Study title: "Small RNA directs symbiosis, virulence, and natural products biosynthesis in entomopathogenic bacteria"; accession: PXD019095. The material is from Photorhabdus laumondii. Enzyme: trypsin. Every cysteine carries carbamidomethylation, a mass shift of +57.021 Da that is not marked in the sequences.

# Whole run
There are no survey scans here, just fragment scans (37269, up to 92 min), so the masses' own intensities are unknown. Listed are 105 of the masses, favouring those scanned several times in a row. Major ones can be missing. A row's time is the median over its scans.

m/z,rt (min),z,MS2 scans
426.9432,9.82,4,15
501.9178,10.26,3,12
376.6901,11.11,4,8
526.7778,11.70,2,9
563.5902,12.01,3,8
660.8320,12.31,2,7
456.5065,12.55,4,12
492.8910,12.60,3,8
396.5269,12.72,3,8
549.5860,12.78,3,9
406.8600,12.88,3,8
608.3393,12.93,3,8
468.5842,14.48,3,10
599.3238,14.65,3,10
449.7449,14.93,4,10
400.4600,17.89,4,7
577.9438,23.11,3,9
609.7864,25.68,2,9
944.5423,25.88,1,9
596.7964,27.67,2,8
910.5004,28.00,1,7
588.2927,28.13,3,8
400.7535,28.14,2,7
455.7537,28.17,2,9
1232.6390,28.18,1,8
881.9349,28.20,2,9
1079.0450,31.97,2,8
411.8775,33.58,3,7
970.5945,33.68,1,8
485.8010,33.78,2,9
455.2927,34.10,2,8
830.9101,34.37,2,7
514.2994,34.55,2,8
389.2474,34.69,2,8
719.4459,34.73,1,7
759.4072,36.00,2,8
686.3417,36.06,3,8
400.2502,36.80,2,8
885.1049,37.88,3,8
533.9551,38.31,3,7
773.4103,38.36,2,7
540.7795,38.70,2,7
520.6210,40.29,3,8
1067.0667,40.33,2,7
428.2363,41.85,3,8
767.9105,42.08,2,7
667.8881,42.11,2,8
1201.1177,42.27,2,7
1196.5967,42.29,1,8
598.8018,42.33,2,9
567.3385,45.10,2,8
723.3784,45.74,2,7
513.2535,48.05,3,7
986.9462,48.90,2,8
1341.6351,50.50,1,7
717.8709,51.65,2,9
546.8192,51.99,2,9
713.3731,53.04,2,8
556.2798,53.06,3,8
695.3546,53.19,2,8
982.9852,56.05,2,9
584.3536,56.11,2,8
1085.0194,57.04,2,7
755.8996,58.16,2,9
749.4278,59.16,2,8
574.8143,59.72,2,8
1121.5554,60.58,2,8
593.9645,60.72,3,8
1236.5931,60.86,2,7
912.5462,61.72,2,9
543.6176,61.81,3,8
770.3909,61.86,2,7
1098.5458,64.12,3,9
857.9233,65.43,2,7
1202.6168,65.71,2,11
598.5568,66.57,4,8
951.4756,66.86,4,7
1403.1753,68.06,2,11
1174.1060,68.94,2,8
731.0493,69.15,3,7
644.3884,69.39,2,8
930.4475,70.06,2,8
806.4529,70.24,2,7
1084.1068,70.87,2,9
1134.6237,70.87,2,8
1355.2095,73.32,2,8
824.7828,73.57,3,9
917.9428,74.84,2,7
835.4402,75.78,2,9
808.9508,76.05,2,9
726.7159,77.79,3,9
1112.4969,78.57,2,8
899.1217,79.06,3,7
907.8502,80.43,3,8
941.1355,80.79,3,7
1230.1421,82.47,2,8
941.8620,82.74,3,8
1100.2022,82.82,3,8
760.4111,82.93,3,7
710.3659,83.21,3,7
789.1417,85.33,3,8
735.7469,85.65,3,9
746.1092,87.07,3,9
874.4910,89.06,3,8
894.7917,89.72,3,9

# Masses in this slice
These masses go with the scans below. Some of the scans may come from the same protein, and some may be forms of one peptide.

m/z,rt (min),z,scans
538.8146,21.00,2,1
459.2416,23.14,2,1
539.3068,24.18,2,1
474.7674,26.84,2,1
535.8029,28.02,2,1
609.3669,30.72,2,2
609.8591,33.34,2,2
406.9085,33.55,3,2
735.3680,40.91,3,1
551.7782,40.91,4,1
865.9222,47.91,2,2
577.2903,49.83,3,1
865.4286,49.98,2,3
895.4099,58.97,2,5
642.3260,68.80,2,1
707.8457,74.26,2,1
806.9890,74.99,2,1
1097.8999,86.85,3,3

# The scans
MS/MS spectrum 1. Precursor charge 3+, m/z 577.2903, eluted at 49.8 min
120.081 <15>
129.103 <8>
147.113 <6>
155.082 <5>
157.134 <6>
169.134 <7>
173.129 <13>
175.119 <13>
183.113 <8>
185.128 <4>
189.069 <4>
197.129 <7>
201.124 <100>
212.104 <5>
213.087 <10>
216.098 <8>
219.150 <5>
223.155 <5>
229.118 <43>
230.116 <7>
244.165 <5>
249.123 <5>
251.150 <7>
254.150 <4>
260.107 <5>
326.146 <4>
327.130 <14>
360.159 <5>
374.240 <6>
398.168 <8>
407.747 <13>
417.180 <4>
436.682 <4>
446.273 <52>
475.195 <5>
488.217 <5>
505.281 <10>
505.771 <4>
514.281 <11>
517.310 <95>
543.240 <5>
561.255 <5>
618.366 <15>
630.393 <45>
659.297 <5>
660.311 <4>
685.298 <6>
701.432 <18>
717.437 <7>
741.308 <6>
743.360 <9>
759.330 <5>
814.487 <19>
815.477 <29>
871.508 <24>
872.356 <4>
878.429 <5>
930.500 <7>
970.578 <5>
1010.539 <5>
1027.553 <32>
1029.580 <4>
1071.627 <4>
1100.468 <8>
Marked peaks: AL-CO internal (157.13); y1 (175.12); AL internal (185.13); MG internal (189.07); a2 (201.12); NP internal (212.10); PD internal (213.09); TN internal (216.10); b2 (229.12); GAT internal (230.12); MGA internal (260.11); NPD internal (327.13); b3 (360.16); PDNA internal (398.17); b4 (417.18); y4 (446.27); b5 (488.22); y10-NH3++ (505.77); y10++ (514.28); y5 (517.31); y6 (630.39); b7-H2O (685.30); y7 (701.43); y8 (815.48); y9 (930.50); y10 (1027.55); b11 (1100.47)
ID: DLMGATNPDNALAGTLR
ID confidence: 99%

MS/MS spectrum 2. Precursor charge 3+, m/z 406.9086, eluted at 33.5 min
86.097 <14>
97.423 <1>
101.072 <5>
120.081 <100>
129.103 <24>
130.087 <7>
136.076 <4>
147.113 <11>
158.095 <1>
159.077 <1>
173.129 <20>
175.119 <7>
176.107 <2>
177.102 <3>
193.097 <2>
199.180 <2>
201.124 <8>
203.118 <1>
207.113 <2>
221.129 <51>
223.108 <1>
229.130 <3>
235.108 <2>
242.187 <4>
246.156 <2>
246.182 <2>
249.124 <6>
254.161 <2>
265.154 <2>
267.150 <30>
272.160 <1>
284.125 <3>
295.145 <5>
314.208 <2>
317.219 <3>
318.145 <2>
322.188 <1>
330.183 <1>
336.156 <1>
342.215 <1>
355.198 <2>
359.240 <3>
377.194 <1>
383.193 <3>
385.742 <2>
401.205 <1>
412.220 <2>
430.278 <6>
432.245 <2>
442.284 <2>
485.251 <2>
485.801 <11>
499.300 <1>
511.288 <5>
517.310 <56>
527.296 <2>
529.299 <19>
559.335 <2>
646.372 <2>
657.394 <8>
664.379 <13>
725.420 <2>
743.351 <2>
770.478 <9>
Marked peaks: immonium L/I (86.10); immonium F (120.08); y1-H2O (129.10); y1-NH3 (130.09); y1 (147.11); SI-CO internal (173.13); SI internal (201.12); FS-CO internal (207.11); a2 (221.13); FS internal (235.11); IK internal (242.19); y2 (246.18); b2 (249.12); y5++ (265.15); PN[Deamidated]A internal (284.13); SII internal (314.21); y3 (317.22); b3-H2O (318.15); b3 (336.16); PN[Deamidated]AV internal (383.19); y7++ (385.74); KPN[Deamidated]A internal (412.22); y4 (432.25); y8++ (442.28); y9++ (485.80); y5 (529.30); y10++ (559.34); y6 (657.39); y7 (770.48)
ID: TFSIIKPN[Deamidated]AVK
ID confidence: 99%

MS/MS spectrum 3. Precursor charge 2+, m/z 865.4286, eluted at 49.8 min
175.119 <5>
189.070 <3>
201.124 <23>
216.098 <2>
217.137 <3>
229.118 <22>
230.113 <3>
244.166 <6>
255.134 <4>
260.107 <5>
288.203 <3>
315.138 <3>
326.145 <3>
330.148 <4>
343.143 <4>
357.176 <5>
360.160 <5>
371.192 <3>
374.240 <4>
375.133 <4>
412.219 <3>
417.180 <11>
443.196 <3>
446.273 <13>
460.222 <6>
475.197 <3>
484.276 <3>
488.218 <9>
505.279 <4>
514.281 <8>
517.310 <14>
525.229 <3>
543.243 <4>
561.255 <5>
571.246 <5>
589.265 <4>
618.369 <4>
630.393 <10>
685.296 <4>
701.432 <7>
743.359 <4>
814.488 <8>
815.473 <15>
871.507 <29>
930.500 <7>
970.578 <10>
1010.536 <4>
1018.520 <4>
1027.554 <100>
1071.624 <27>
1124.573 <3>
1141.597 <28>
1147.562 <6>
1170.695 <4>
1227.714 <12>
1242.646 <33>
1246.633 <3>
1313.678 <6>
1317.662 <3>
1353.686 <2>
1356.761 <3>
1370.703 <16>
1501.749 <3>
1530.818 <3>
The same neutral mass as scan 1, in a different charge state and at about the same time. Shared peaks include that scan's y4, y5, y6, y7, y8, y9, y10 and y10++.
Marked peaks: y1 (175.12); MG internal (189.07); a2 (201.12); TN internal (216.10); b2 (229.12); GAT internal (230.11); MGA internal (260.11); y2 (288.20); b3 (360.16); b4 (417.18); y4 (446.27); a5 (460.22); b5 (488.22); y10-H2O++ (505.28); y10++ (514.28); y5 (517.31); b6 (589.27); y6 (630.39); b7-H2O (685.30); y7 (701.43); y8 (815.47); y9 (930.50); y10-NH3 (1010.54); y10 (1027.55); y11-NH3 (1124.57); y11 (1141.60); y12 (1242.65); y13 (1313.68); y14-NH3 (1353.69); y14 (1370.70); y15 (1501.75)
ID: DLMGATNPDNALAGTLR
ID confidence: 99%

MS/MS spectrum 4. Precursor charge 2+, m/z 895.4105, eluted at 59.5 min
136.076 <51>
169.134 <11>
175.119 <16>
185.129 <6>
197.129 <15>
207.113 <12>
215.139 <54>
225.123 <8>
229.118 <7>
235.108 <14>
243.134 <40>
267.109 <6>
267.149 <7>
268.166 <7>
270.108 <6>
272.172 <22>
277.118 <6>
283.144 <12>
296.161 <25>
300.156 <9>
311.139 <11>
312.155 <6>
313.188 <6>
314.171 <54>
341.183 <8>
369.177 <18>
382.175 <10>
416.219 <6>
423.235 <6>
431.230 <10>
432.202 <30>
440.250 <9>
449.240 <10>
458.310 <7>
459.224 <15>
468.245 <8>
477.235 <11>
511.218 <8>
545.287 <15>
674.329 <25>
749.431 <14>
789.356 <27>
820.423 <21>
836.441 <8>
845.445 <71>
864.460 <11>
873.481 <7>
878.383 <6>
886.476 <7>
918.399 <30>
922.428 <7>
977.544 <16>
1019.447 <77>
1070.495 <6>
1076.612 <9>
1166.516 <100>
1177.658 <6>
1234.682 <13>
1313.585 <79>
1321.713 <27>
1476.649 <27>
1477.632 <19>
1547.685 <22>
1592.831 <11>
Marked peaks: immonium Y (136.08); y1 (175.12); IA internal (185.13); AY-CO internal (207.11); a2 (215.14); b2-H2O (225.12); AY internal (235.11); b2 (243.13); y2 (272.17); YF-CO internal (283.14); b3-H2O (296.16); YF internal (311.14); b3 (314.17); AYF internal (382.18); y3 (432.20); a4 (449.24); b4-H2O (459.22); b4 (477.24); y4 (545.29); y5 (674.33); y6 (789.36); y7 (918.40); y8 (1019.45); y9 (1166.52); y10 (1313.59); y11 (1476.65); y11 iso1 (1477.63); y12 (1547.69)
ID: EIAYFFTEDEICPR
ID confidence: 99%

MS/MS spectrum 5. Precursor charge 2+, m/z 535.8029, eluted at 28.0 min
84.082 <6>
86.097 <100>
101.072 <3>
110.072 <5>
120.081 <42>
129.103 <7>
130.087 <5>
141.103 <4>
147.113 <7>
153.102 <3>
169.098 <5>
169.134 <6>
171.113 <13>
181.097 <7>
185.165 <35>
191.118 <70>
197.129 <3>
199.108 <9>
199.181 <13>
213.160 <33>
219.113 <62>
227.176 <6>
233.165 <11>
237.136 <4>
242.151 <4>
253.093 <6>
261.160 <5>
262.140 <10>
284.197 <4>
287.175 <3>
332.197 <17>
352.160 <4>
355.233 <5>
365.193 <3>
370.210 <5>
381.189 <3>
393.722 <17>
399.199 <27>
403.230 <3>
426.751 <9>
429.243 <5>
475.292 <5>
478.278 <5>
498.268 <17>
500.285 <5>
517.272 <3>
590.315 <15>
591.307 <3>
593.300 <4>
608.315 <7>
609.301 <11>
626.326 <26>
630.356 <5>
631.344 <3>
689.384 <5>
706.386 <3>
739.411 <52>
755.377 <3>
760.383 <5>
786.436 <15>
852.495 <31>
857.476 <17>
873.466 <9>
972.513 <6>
Marked peaks: immonium K-NH3 (84.08); immonium L/I (86.10); immonium Q (101.07); immonium H (110.07); immonium F (120.08); y1-H2O (129.10); y1-NH3 (130.09); y1 (147.11); a2 (191.12); II-CO internal (199.18); b2 (219.11); II internal (227.18); FI-CO internal (233.17); VH internal (237.14); IQ internal (242.15); HD internal (253.09); FI internal (261.16); y2 (262.14); b3 (332.20); VHD internal (352.16); IIQ internal (355.23); QVH internal (365.19); y6++ (370.21); y3-H2O (381.19); y3 (399.20); y7++ (426.75); IQVH internal (478.28); y4 (498.27); y8++ (500.29); y5-H2O (608.32); y5-NH3 (609.30); y5 (626.33); y6 (739.41); y7 (852.50)
ID: AFIIQVHDK
ID confidence: 99%
Probable co-eluting peptide: IVAPVDGTIGK (2+), giving b2 (213.16); b3 (284.20); y5 (475.29); y6 (590.32); y7 (689.38); y8 (786.44); y9 (857.48)

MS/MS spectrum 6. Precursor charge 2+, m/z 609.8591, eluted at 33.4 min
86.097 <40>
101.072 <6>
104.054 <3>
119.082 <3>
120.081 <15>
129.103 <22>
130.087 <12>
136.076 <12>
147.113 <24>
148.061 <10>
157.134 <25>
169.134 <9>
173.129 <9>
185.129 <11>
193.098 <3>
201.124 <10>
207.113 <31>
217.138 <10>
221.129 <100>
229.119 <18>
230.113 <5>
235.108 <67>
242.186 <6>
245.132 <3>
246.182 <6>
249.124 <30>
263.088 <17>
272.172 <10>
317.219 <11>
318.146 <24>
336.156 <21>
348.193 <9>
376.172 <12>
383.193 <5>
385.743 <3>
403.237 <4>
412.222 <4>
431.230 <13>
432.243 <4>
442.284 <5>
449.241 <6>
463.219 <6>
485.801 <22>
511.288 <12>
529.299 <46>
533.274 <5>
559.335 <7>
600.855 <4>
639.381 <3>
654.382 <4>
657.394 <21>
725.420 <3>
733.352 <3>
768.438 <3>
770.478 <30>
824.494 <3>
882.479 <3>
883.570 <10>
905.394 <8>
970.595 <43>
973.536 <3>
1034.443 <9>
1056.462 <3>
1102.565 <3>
The same neutral mass as scan 2, at another charge and at about the same time. Shared peaks include scan 2's y4, y5, y6, y7, y7++, y8++, y9++ and y10++.
Marked peaks: immonium L/I (86.10); immonium F (120.08); y1-H2O (129.10); y1-NH3 (130.09); y1 (147.11); SI-CO internal (173.13); SI internal (201.12); FS-CO internal (207.11); a2 (221.13); FS internal (235.11); IK internal (242.19); y2 (246.18); b2 (249.12); y3 (317.22); b3-H2O (318.15); b3 (336.16); FSI internal (348.19); PN[Deamidated]AV internal (383.19); y7++ (385.74); KPN[Deamidated]A internal (412.22); b4-H2O (431.23); y4 (432.24); y8++ (442.28); b4 (449.24); y9++ (485.80); y5 (529.30); y10++ (559.34); parent-H2O++ (600.86); y6 (657.39); y7 (770.48); y8 (883.57); y9 (970.60); b9 (973.54)
ID: TFSIIKPN[Deamidated]AVK
ID confidence: 98%

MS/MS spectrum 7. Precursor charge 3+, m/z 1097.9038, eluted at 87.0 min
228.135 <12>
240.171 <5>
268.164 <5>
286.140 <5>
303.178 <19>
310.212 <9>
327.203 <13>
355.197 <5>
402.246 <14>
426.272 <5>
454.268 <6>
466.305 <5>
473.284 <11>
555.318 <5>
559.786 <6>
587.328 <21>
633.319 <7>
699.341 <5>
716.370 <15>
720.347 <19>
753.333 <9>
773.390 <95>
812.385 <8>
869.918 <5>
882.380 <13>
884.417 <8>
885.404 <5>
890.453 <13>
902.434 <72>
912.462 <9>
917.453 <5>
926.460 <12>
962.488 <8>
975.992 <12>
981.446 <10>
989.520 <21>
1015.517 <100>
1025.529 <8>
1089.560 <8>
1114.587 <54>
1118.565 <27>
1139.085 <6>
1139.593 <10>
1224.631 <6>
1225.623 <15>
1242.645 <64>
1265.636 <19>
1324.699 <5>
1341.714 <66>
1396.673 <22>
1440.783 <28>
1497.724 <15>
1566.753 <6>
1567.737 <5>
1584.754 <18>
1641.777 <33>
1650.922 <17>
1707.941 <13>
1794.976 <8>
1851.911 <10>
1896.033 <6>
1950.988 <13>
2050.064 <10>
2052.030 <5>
Marked peaks: VQ internal (228.14); GPI internal (268.16); DGL internal (286.14); y2 (303.18); PIV internal (310.21); VVQ internal (327.20); SGPI internal (355.20); y3 (402.25); VVQV internal (426.27); y4 (473.28); b10++ (559.79); y5 (587.33); b11++ (633.32); y6-NH3 (699.34); y6 (716.37); b6 (720.35); y7 (773.39); b15-H2O++ (812.39); b16++ (869.92); y8-H2O (884.42); y8-NH3 (885.40); b8 (890.45); y8 (902.43); b17-H2O++ (917.45); b17++ (926.46); b18++ (975.99); b9 (989.52); y9 (1015.52); b19++ (1025.53); b20++ (1089.56); y10 (1114.59); b10 (1118.57); b21++ (1139.09); b21++ iso1 (1139.59); y11-H2O (1224.63); y11-NH3 (1225.62); y11 (1242.65); b11 (1265.64); y12-NH3 (1324.70); y12 (1341.71); b12 (1396.67); y13 (1440.78); b13 (1497.72); b14-H2O (1566.75); b14-NH3 (1567.74); b14 (1584.75); b15 (1641.78); y15 (1650.92); y16 (1707.94); y17 (1794.98); b17 (1851.91); y18 (1896.03); b18 (1950.99); b19 (2050.06)
ID: GRPFFDGLVEFMTSGPIVVQVLEGENAVQR
ID confidence: 99%

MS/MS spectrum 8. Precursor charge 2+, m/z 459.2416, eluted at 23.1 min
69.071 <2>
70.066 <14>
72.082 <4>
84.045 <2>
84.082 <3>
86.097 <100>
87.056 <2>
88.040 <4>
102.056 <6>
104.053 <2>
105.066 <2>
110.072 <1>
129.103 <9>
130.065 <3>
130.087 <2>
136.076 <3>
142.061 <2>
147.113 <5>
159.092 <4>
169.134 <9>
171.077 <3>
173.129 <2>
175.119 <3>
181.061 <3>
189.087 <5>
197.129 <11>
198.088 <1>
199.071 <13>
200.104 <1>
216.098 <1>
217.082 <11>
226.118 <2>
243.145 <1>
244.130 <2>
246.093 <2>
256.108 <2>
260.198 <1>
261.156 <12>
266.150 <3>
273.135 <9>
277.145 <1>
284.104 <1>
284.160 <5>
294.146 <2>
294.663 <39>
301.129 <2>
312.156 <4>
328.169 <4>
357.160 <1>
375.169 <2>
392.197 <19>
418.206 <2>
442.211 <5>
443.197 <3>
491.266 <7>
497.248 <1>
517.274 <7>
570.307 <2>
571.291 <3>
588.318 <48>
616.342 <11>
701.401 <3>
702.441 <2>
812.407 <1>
Marked peaks: immonium P (70.07); immonium V (72.08); immonium E-H2O (84.05); immonium K-NH3 (84.08); immonium L/I (86.10); immonium N (87.06); a1 (102.06); immonium M (104.05); y1-H2O (129.10); y1-NH3 (130.09); y1 (147.11); PV-CO internal (169.13); a2 (189.09); PV internal (197.13); b2-H2O (199.07); b2 (217.08); y2-H2O (243.15); y2-NH3 (244.13); MN internal (246.09); y2 (261.16); y5++ (294.66); b3-H2O (312.16); PVM internal (328.17); y3-NH3 (375.17); y3 (392.20); PVMN internal (442.21); y4 (491.27); y5-NH3 (571.29); y5 (588.32); y6 (701.40)
ID: ESIPVMNK
ID confidence: 99%

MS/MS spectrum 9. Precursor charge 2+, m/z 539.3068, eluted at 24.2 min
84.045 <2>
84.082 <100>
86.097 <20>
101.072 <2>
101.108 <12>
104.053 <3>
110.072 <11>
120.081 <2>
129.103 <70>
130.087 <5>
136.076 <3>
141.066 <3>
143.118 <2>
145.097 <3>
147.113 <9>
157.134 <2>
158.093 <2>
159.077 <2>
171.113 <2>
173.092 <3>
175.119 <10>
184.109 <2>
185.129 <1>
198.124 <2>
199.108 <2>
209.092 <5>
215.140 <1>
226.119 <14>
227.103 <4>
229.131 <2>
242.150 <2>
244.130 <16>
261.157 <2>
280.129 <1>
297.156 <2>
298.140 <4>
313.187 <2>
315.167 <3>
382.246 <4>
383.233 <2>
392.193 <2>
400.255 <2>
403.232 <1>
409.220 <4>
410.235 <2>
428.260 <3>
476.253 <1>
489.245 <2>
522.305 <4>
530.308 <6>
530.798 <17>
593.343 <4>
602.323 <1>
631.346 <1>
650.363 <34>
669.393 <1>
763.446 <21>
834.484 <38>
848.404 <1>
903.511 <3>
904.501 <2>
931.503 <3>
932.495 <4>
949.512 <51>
Marked peaks: immonium K-NH3 (84.08); immonium L/I (86.10); a1 (101.11); immonium Y (136.08); IG-CO internal (143.12); AI-CO internal (157.13); y1-NH3 (158.09); IG internal (171.11); y1 (175.12); AI internal (185.13); b2-H2O (226.12); b2-NH3 (227.10); y2-NH3 (229.13); AIG internal (242.15); b2 (244.13); b3-H2O (297.16); b3-NH3 (298.14); AIGA internal (313.19); b3 (315.17); y3-NH3 (392.19); y3 (409.22); y4 (522.31); parent-H2O++ (530.31); parent-NH3++ (530.80); y5 (593.34); y6 (650.36); b7 (669.39); y7 (763.45); y8 (834.48); y9 (949.51)
ID: KN[Deamidated]AIGAIYAR
ID confidence: 99%

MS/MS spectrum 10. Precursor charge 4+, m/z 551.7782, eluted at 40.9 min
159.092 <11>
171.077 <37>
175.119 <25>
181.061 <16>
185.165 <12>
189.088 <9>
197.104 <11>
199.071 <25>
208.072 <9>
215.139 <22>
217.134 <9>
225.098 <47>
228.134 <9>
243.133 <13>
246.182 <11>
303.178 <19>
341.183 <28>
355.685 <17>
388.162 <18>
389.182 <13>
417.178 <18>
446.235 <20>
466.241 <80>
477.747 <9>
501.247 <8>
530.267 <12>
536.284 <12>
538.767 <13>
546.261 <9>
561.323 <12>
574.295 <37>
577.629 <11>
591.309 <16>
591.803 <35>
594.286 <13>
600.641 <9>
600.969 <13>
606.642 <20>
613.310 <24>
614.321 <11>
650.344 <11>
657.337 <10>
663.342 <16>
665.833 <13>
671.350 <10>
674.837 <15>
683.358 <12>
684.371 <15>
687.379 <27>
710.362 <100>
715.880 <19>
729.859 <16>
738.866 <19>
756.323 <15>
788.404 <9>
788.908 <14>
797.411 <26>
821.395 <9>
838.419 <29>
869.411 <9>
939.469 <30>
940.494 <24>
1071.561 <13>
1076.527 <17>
Marked peaks: y1 (175.12); a2 (189.09); SH-CO internal (197.10); b2-H2O (199.07); SH internal (225.10); y2 (303.18); y5++ (355.69); SHY internal (388.16); y3 (466.24); ISHY internal (501.25); y8++ (538.77); y13+++ (577.63); y9-NH3++ (594.29); y14+++ (606.64); y4 (613.31); y4 iso1 (614.32); y16+++ (663.34); b12-H2O++ (674.84); y5 (710.36); y11++ (715.88); b13-H2O++ (738.87); y12-H2O++ (788.40); y12-H2O++ iso1 (788.91); y12++ (797.41); y6-NH3 (821.40); y6 (838.42); b8-H2O (869.41); y7 (939.47); y8 (1076.53)
ID: ESGISHYLIQHTQPFYQR
ID confidence: 99%

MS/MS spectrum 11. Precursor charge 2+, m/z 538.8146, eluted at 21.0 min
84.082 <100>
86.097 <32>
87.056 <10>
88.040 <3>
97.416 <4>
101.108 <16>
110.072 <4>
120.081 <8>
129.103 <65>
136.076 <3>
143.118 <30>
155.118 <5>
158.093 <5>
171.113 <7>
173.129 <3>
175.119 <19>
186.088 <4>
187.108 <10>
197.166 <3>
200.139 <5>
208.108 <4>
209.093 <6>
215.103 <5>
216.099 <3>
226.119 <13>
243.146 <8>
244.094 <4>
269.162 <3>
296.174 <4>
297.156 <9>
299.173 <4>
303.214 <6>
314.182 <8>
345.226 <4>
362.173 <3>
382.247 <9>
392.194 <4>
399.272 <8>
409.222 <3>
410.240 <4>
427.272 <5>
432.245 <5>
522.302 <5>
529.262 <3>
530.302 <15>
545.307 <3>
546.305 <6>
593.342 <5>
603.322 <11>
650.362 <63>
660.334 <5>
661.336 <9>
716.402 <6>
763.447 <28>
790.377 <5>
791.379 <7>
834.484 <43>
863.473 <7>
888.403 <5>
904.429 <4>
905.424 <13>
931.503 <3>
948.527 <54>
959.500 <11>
Against scan 9, the neutral mass is about 0.98 Da lighter. The peaks in common include that scan's y1, y3, y4, y5, y6, y7 and y8. Moved by the same mass: scan 9's b2 to 243.15, b3 to 314.18, y9 to 948.53.
Marked peaks: immonium K-NH3 (84.08); immonium L/I (86.10); immonium N (87.06); a1 (101.11); immonium Y (136.08); IG-CO internal (143.12); y1-NH3 (158.09); IG internal (171.11); y1 (175.12); NA internal (186.09); b2-NH3 (226.12); b2 (243.15); b6-H2O++ (269.16); b3-H2O (296.17); b3-NH3 (297.16); NAI internal (299.17); b3 (314.18); y3-NH3 (392.19); y3 (409.22); b4-NH3 (410.24); y4 (522.30); parent-NH3++ (530.30); y5 (593.34); y6 (650.36); y7 (763.45); y8 (834.48); y9-NH3 (931.50); y9 (948.53)
ID: KNAIGAIYAR
ID confidence: 99%

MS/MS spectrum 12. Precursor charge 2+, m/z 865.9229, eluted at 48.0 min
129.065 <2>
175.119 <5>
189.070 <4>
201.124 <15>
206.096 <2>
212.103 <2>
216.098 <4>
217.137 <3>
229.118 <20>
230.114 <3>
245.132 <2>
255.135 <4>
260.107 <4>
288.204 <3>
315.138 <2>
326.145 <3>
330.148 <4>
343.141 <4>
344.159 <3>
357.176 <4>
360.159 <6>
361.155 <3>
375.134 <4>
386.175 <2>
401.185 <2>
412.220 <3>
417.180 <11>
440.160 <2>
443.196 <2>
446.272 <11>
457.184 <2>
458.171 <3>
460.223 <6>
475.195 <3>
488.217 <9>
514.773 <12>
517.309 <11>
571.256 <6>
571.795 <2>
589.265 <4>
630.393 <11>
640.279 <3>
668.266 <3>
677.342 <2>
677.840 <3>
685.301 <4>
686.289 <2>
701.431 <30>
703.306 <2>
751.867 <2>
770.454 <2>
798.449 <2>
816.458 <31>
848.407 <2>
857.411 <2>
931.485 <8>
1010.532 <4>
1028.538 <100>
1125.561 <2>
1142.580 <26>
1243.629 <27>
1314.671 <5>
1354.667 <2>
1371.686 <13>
Compared with scan 1, this peptide measures about 0.98 Da heavier. The peaks in common include that scan's b3, b4, b5, y1, y4, y5, y6 and y7. Moved by the same mass, divided by the ion's charge: scan 1's y8 to 816.46, y9 to 931.49, y10 to 1028.54, y10++ to 514.77.
Marked peaks: GA internal (129.07); y1 (175.12); MG internal (189.07); a2 (201.12); NP internal (212.10); TN internal (216.10); LM-CO internal (217.14); b2 (229.12); GAT internal (230.11); LM internal (245.13); MGA internal (260.11); y2 (288.20); GATN internal (344.16); b3 (360.16); MGAT internal (361.16); b4 (417.18); y4 (446.27); a5 (460.22); b5 (488.22); y10++ (514.77); y5 (517.31); b6-H2O (571.26); y11++ (571.80); b6 (589.27); y6 (630.39); y14-H2O++ (677.34); y14-NH3++ (677.84); b7-H2O (685.30); y7 (701.43); b7 (703.31); y15++ (751.87); y8-H2O (798.45); y8 (816.46); parent-NH3++ (857.41); y9 (931.49); y10-H2O (1010.53); y10 (1028.54); y11-NH3 (1125.56); y11 (1142.58); y12 (1243.63); y13 (1314.67); y14-NH3 (1354.67); y14 (1371.69)
ID: DLMGATNPDN[Deamidated]ALAGTLR
ID confidence: 99%

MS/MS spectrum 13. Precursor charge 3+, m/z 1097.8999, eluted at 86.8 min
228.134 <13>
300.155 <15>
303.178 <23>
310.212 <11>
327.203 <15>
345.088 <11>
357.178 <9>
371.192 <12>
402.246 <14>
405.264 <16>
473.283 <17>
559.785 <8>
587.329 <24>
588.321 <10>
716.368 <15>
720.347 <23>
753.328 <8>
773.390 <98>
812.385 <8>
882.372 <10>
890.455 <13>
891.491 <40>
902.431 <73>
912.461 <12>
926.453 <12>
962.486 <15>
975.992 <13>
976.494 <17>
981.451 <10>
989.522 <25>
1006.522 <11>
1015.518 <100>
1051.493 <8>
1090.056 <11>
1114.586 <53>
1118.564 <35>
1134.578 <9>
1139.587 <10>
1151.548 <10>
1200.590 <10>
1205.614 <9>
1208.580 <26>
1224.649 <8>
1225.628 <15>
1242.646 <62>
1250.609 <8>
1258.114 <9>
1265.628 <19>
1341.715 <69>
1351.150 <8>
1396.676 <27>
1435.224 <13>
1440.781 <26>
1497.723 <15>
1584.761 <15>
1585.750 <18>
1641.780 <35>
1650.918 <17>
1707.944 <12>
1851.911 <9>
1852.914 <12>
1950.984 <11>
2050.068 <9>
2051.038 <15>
Same precursor as scan 7 and at about the same time. The peaks in common include scan 7's y8, y9, y10, y11, y12, y13, y15 and y16.
Marked peaks: VQ internal (228.13); LEG internal (300.16); y2 (303.18); PIV internal (310.21); VVQ internal (327.20); y3 (402.25); y4 (473.28); b10++ (559.79); y5 (587.33); y6 (716.37); b6 (720.35); y7 (773.39); b15-H2O++ (812.39); b8 (890.46); y8 (902.43); b17++ (926.45); b18++ (975.99); b18++ iso1 (976.49); b9 (989.52); y9 (1015.52); y10 (1114.59); b10 (1118.56); y11-NH3 (1225.63); y11 (1242.65); b11 (1265.63); y12 (1341.72); b12 (1396.68); y13 (1440.78); b13 (1497.72); b14 (1584.76); b14 iso1 (1585.75); b15 (1641.78); y15 (1650.92); y16 (1707.94); b17 (1851.91); b17 iso1 (1852.91); b18 (1950.98)
ID: GRPFFDGLVEFMTSGPIVVQVLEGENAVQR
ID confidence: 99%

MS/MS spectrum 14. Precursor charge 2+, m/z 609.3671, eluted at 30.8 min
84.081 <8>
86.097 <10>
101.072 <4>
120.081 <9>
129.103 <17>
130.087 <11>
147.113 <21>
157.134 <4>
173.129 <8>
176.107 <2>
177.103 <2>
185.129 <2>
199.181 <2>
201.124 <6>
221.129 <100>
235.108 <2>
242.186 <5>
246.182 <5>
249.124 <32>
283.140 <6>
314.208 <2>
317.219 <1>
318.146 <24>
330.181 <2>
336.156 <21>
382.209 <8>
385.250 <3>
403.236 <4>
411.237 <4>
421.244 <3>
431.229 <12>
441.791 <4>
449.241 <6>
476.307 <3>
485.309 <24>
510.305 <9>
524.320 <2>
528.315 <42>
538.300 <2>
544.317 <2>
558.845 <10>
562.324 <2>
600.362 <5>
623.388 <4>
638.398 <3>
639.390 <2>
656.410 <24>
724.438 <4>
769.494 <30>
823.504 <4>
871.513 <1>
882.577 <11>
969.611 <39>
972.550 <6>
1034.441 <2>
Compared with scan 6, the neutral mass is about 0.98 Da lighter. Recurring here: that scan's b2, b3, b4, y1, y2 and y3. Moved by the same mass, divided by the ion's charge: that scan's b9 to 972.55, y5 to 528.32, y6 to 656.41, y7 to 769.49, y7++ to 385.25.
Marked peaks: immonium K-NH3 (84.08); immonium L/I (86.10); immonium F (120.08); y1-H2O (129.10); y1-NH3 (130.09); y1 (147.11); SI-CO internal (173.13); SI internal (201.12); a2 (221.13); FS internal (235.11); IK internal (242.19); y2 (246.18); b2 (249.12); PNA internal (283.14); SII internal (314.21); y3 (317.22); b3-H2O (318.15); b3 (336.16); PNAV internal (382.21); y7++ (385.25); KPNA internal (411.24); a4 (421.24); b4-H2O (431.23); y8++ (441.79); b4 (449.24); y9-H2O++ (476.31); y9++ (485.31); y5 (528.32); b5-H2O (544.32); y10++ (558.85); b5 (562.32); parent-H2O++ (600.36); y6-NH3 (639.39); y6 (656.41); y7 (769.49); y8 (882.58); y9 (969.61); b9 (972.55)
ID: TFSIIKPNAVK
ID confidence: 99%

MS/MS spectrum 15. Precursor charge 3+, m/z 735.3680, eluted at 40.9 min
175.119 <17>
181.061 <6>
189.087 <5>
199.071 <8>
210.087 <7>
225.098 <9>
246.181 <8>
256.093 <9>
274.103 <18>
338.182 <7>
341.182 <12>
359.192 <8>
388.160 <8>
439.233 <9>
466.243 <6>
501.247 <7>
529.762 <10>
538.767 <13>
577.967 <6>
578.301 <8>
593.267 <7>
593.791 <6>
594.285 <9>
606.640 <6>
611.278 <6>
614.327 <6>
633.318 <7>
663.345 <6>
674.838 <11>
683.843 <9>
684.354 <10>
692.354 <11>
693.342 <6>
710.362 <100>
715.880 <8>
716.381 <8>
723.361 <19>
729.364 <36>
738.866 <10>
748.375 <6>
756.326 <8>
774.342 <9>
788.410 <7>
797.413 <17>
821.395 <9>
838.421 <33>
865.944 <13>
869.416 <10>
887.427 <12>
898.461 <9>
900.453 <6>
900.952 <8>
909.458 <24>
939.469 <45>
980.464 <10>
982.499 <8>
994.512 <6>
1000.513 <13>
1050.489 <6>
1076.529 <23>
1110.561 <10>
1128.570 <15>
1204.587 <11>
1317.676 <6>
The same neutral mass as scan 10, at another charge and at about the same time. The peaks in common include that scan's y5, y6, y7, y8, y8++, y11++, y12++ and y16+++.
Marked peaks: y1 (175.12); a2 (189.09); b2-H2O (199.07); SH internal (225.10); b3-H2O (256.09); b3 (274.10); ISH internal (338.18); SHY internal (388.16); y3 (466.24); ISHY internal (501.25); y8-H2O++ (529.76); y8++ (538.77); b6-H2O (593.27); y9-H2O++ (593.79); y9-NH3++ (594.29); b6 (611.28); b11++ (633.32); y16+++ (663.35); b12-H2O++ (674.84); b12++ (683.84); b12++ iso1 (684.35); y17+++ (692.35); y5-NH3 (693.34); y5 (710.36); y11++ (715.88); y11++ iso1 (716.38); parent-H2O+++ (729.36); b13-H2O++ (738.87); b7-H2O (756.33); b7 (774.34); y12-H2O++ (788.41); y12++ (797.41); y6-NH3 (821.40); y6 (838.42); y13++ (865.94); b8-H2O (869.42); b8 (887.43); y14-H2O++ (900.45); y14-NH3++ (900.95); y14++ (909.46); y7 (939.47); b9-H2O (982.50); y16++ (994.51); b9 (1000.51); y8 (1076.53); b10-H2O (1110.56); b10 (1128.57); y9 (1204.59); y10 (1317.68)
ID: ESGISHYLIQHTQPFYQR
ID confidence: 99%

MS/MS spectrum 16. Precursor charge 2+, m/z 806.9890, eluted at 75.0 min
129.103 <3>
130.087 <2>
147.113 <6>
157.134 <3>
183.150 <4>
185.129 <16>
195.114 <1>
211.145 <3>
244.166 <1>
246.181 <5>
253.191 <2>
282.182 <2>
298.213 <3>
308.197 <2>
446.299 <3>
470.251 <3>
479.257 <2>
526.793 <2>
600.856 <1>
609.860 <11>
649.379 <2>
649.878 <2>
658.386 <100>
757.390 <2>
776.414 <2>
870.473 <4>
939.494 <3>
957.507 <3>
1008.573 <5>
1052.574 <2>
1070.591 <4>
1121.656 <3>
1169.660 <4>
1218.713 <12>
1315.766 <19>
Marked peaks: y1-H2O (129.10); y1-NH3 (130.09); y1 (147.11); a2 (157.13); IP-CO internal (183.15); b2 (185.13); PP internal (195.11); IP internal (211.15); y2 (246.18); AIP internal (282.18); b3 (298.21); IPP internal (308.20); y4 (446.30); y11-H2O++ (600.86); y11++ (609.86); y12-H2O++ (649.38); y12-NH3++ (649.88); y12++ (658.39); y9 (1008.57); y10 (1121.66); y11 (1218.71); y12 (1315.77)
ID: IAIPPLSNTFISLVK
ID confidence: 99%

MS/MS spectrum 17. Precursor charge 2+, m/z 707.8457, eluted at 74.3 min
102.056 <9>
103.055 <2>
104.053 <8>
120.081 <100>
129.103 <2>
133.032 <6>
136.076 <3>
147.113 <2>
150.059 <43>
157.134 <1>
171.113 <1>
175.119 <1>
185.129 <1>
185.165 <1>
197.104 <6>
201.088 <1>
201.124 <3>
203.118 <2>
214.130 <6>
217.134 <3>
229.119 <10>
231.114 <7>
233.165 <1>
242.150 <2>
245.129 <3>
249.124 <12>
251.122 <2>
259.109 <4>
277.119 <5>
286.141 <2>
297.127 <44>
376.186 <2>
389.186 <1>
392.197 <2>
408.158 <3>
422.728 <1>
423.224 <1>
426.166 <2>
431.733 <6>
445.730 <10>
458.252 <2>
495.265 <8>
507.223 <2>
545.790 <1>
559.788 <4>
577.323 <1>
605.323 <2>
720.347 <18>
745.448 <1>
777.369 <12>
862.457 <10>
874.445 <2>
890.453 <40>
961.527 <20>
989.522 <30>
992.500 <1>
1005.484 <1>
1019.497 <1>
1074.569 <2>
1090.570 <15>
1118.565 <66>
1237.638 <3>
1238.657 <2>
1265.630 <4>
Compared with scan 13, the neutral mass is about 1877.00 Da lighter. The peaks in common include scan 13's b6, b8, b9, b10, b10++ and b11.
Marked peaks: immonium E (102.06); immonium M (104.05); immonium F (120.08); y1 (150.06); GL internal (171.11); b2-NH3 (197.10); VE-CO internal (201.12); b2 (214.13); PF-CO internal (217.13); VE internal (229.12); PF internal (245.13); EF-CO internal (249.12); EF-H2O internal (259.11); EF internal (277.12); DGL internal (286.14); y2 (297.13); VEF internal (376.19); b7++ (389.19); PFF internal (392.20); y3-H2O (408.16); y3 (426.17); b8++ (445.73); b4 (458.25); b9++ (495.27); y4-H2O (507.22); b10++ (559.79); a5 (577.32); b5 (605.32); b6 (720.35); b7 (777.37); a8 (862.46); b8 (890.45); a9 (961.53); b9 (989.52); a10 (1090.57); b10 (1118.57); a11 (1237.64); a11 iso1 (1238.66); b11 (1265.63)
ID: GRPFFDGLVEFM
ID confidence: 99%

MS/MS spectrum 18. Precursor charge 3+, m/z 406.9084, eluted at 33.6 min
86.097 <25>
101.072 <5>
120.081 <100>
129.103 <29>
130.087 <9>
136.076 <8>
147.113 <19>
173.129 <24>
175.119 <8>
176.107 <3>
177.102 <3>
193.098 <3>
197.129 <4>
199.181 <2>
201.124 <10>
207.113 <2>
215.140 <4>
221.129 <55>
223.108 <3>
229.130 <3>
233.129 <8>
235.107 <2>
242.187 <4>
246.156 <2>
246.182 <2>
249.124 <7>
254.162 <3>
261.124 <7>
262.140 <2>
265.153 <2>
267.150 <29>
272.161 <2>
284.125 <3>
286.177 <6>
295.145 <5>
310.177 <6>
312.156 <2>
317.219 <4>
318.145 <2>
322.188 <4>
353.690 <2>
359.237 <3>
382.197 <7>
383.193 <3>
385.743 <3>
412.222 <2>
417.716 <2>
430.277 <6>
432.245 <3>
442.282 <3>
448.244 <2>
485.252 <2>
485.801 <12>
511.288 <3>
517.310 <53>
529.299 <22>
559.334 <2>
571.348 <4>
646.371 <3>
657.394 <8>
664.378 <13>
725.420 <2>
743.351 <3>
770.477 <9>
The same neutral mass as scan 6, at another charge and at about the same time. Shared peaks include scan 6's y4, y5, y6, y7, y7++, y8++, y9++ and y10++.
Marked peaks: immonium L/I (86.10); immonium F (120.08); y1-H2O (129.10); y1-NH3 (130.09); y1 (147.11); SI-CO internal (173.13); SI internal (201.12); FS-CO internal (207.11); a2 (221.13); FS internal (235.11); IK internal (242.19); y2 (246.18); b2 (249.12); y5++ (265.15); PN[Deamidated]A internal (284.13); y3 (317.22); b3-H2O (318.15); PN[Deamidated]AV internal (383.19); y7++ (385.74); KPN[Deamidated]A internal (412.22); y4 (432.25); y8++ (442.28); y9++ (485.80); y5 (529.30); y10++ (559.33); y6 (657.39); y7 (770.48)
ID: TFSIIKPN[Deamidated]AVK
ID confidence: 99%

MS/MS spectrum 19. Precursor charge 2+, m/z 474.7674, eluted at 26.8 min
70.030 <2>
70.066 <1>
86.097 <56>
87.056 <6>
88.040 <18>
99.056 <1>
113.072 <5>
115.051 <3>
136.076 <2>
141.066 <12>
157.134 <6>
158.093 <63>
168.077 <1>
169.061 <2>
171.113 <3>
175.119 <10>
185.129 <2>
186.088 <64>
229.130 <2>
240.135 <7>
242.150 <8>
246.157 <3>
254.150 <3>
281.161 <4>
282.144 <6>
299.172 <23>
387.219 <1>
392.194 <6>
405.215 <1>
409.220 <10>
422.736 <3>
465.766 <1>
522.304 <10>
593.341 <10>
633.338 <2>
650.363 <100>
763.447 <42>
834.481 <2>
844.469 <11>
Against scan 11, the neutral mass is about 128.09 Da lighter. The peaks in common include that scan's y1, y3, y4, y5, y6, y7 and y8. Shifted by that mass: that scan's b3 to 186.09 (b2 here).
Marked peaks: immonium L/I (86.10); a1 (87.06); immonium Y (136.08); AI-CO internal (157.13); a2 (158.09); b2-H2O (168.08); b2-NH3 (169.06); IG internal (171.11); y1 (175.12); AI internal (185.13); b2 (186.09); y2-NH3 (229.13); AIG internal (242.15); y2 (246.16); b3-H2O (281.16); b3-NH3 (282.14); b3 (299.17); y3-NH3 (392.19); GAIY internal (405.22); y3 (409.22); parent-H2O++ (465.77); y4 (522.30); y5 (593.34); y6-NH3 (633.34); y6 (650.36); y7 (763.45); y8 (834.48)
ID: NAIGAIYAR
ID confidence: 99%

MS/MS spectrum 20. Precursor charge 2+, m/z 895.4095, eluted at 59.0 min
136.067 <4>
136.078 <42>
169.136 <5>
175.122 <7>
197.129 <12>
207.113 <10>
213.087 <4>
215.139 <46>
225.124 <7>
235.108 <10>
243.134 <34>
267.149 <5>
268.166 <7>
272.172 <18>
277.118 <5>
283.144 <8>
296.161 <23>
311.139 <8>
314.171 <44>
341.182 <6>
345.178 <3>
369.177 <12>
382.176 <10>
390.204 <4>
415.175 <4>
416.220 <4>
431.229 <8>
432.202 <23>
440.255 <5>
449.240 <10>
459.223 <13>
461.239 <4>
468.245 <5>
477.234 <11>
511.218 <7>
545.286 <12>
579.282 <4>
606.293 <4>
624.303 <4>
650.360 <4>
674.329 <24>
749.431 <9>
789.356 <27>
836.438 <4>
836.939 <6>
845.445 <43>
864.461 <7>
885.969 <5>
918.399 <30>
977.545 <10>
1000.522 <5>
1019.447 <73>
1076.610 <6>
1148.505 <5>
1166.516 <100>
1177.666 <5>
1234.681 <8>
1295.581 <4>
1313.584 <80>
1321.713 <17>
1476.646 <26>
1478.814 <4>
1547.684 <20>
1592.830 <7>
The same precursor as scan 4. Recurring here: scan 4's y5, y6, y7, y8, y9, y10, y11 and y12.
Marked peaks: immonium Y (136.08); AY-CO internal (207.11); a2 (215.14); b2-H2O (225.12); AY internal (235.11); b2 (243.13); y2 (272.17); YF-CO internal (283.14); b3-H2O (296.16); YF internal (311.14); b3 (314.17); AYF internal (382.18); y3-NH3 (415.18); y3 (432.20); a4 (449.24); b4-H2O (459.22); b4 (477.23); y4 (545.29); b5-H2O (606.29); b5 (624.30); y5 (674.33); y6 (789.36); y7 (918.40); y8 (1019.45); y9-H2O (1148.51); y9 (1166.52); y10-H2O (1295.58); y10 (1313.58); y11 (1476.65); y12 (1547.68)
ID: EIAYFFTEDEICPR
ID confidence: 99%

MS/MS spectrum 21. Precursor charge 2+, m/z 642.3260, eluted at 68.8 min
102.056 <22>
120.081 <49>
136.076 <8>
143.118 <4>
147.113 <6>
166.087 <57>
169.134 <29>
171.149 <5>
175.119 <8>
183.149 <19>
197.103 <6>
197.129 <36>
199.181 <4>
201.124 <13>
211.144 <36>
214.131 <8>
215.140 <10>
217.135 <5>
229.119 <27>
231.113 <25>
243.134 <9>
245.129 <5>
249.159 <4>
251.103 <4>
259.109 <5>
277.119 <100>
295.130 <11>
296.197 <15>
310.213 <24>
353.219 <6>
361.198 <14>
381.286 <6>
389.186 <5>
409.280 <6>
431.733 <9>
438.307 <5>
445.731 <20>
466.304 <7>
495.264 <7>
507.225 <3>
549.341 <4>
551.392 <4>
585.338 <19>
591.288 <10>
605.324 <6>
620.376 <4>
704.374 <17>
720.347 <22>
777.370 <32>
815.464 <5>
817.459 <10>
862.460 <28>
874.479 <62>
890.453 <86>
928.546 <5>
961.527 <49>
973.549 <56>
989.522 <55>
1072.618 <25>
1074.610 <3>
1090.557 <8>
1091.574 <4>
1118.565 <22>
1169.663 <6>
Relative to scan 17, this peptide measures about 131.04 Da lighter. Recurring here: scan 17's b6, b7, b7++, b8, b8++, b9, b9++ and b10. Moved by the same mass: scan 17's y2 to 166.09 (y1 here), y3 to 295.13 (y2 here).
Marked peaks: immonium E (102.06); immonium F (120.08); y1 (166.09); b2-NH3 (197.10); VE-CO internal (201.12); b2 (214.13); PF-CO internal (217.14); VE internal (229.12); PF internal (245.13); y2-H2O (277.12); y2 (295.13); b7++ (389.19); b8++ (445.73); b9++ (495.26); PFFD internal (507.23); b5 (605.32); b6 (720.35); b7 (777.37); a8 (862.46); b8 (890.45); a9 (961.53); b9 (989.52); a10 (1090.56); a10 iso1 (1091.57); b10 (1118.57)
ID: GRPFFDGLVEF
ID confidence: 99%

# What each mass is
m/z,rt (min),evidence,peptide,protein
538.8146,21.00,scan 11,KNAIGAIYAR,ndk
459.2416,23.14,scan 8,ESIPVMNK,Enhanced serine sensitivity protein SseB (A0A6L9JTP6)
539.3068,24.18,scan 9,KN[Deamidated]AIGAIYAR,ndk
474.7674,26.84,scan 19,NAIGAIYAR,ndk
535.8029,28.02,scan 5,AFIIQVHDK,Enhanced serine sensitivity protein SseB (A0A6L9JTP6)
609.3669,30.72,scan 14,TFSIIKPNAVK,ndk
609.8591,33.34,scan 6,TFSIIKPN[Deamidated]AVK,ndk
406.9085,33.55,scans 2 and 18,TFSIIKPN[Deamidated]AVK,ndk
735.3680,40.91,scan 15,ESGISHYLIQHTQPFYQR,Enhanced serine sensitivity protein SseB (A0A6L9JTP6)
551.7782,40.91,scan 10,ESGISHYLIQHTQPFYQR,Enhanced serine sensitivity protein SseB (A0A6L9JTP6)
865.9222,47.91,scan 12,DLMGATNPDN[Deamidated]ALAGTLR,ndk
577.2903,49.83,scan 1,DLMGATNPDNALAGTLR,ndk
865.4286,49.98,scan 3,DLMGATNPDNALAGTLR,ndk
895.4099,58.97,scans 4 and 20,EIAYFFTEDEICPR,ndk
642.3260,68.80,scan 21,GRPFFDGLVEF,ndk
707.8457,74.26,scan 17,GRPFFDGLVEFM,ndk
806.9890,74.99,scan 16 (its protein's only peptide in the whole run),IAIPPLSNTFISLVK,L-cystine transport system permease protein TcyL (A0A6L9JIL1) (rests on one peptide)
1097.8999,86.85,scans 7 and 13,GRPFFDGLVEFMTSGPIVVQVLEGENAVQR,ndk

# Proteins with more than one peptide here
- Scans 1, 2, 3, 4, 6, 7, 9, 11, 12, 13, 14, 17, 18, 19, 20 and 21: 8 peptides of Nucleoside diphosphate kinase (ndk, Q7N710). These scans cover residues 6-26, 56-85, 88-104 and 128-141 of its 141 residues.
- Scans 5, 8, 10 and 15: 3 peptides of Enhanced serine sensitivity protein SseB (GPY51_20730, A0A6L9JTP6). These scans cover residues 49-57, 108-125 and 133-140 of its 140 residues.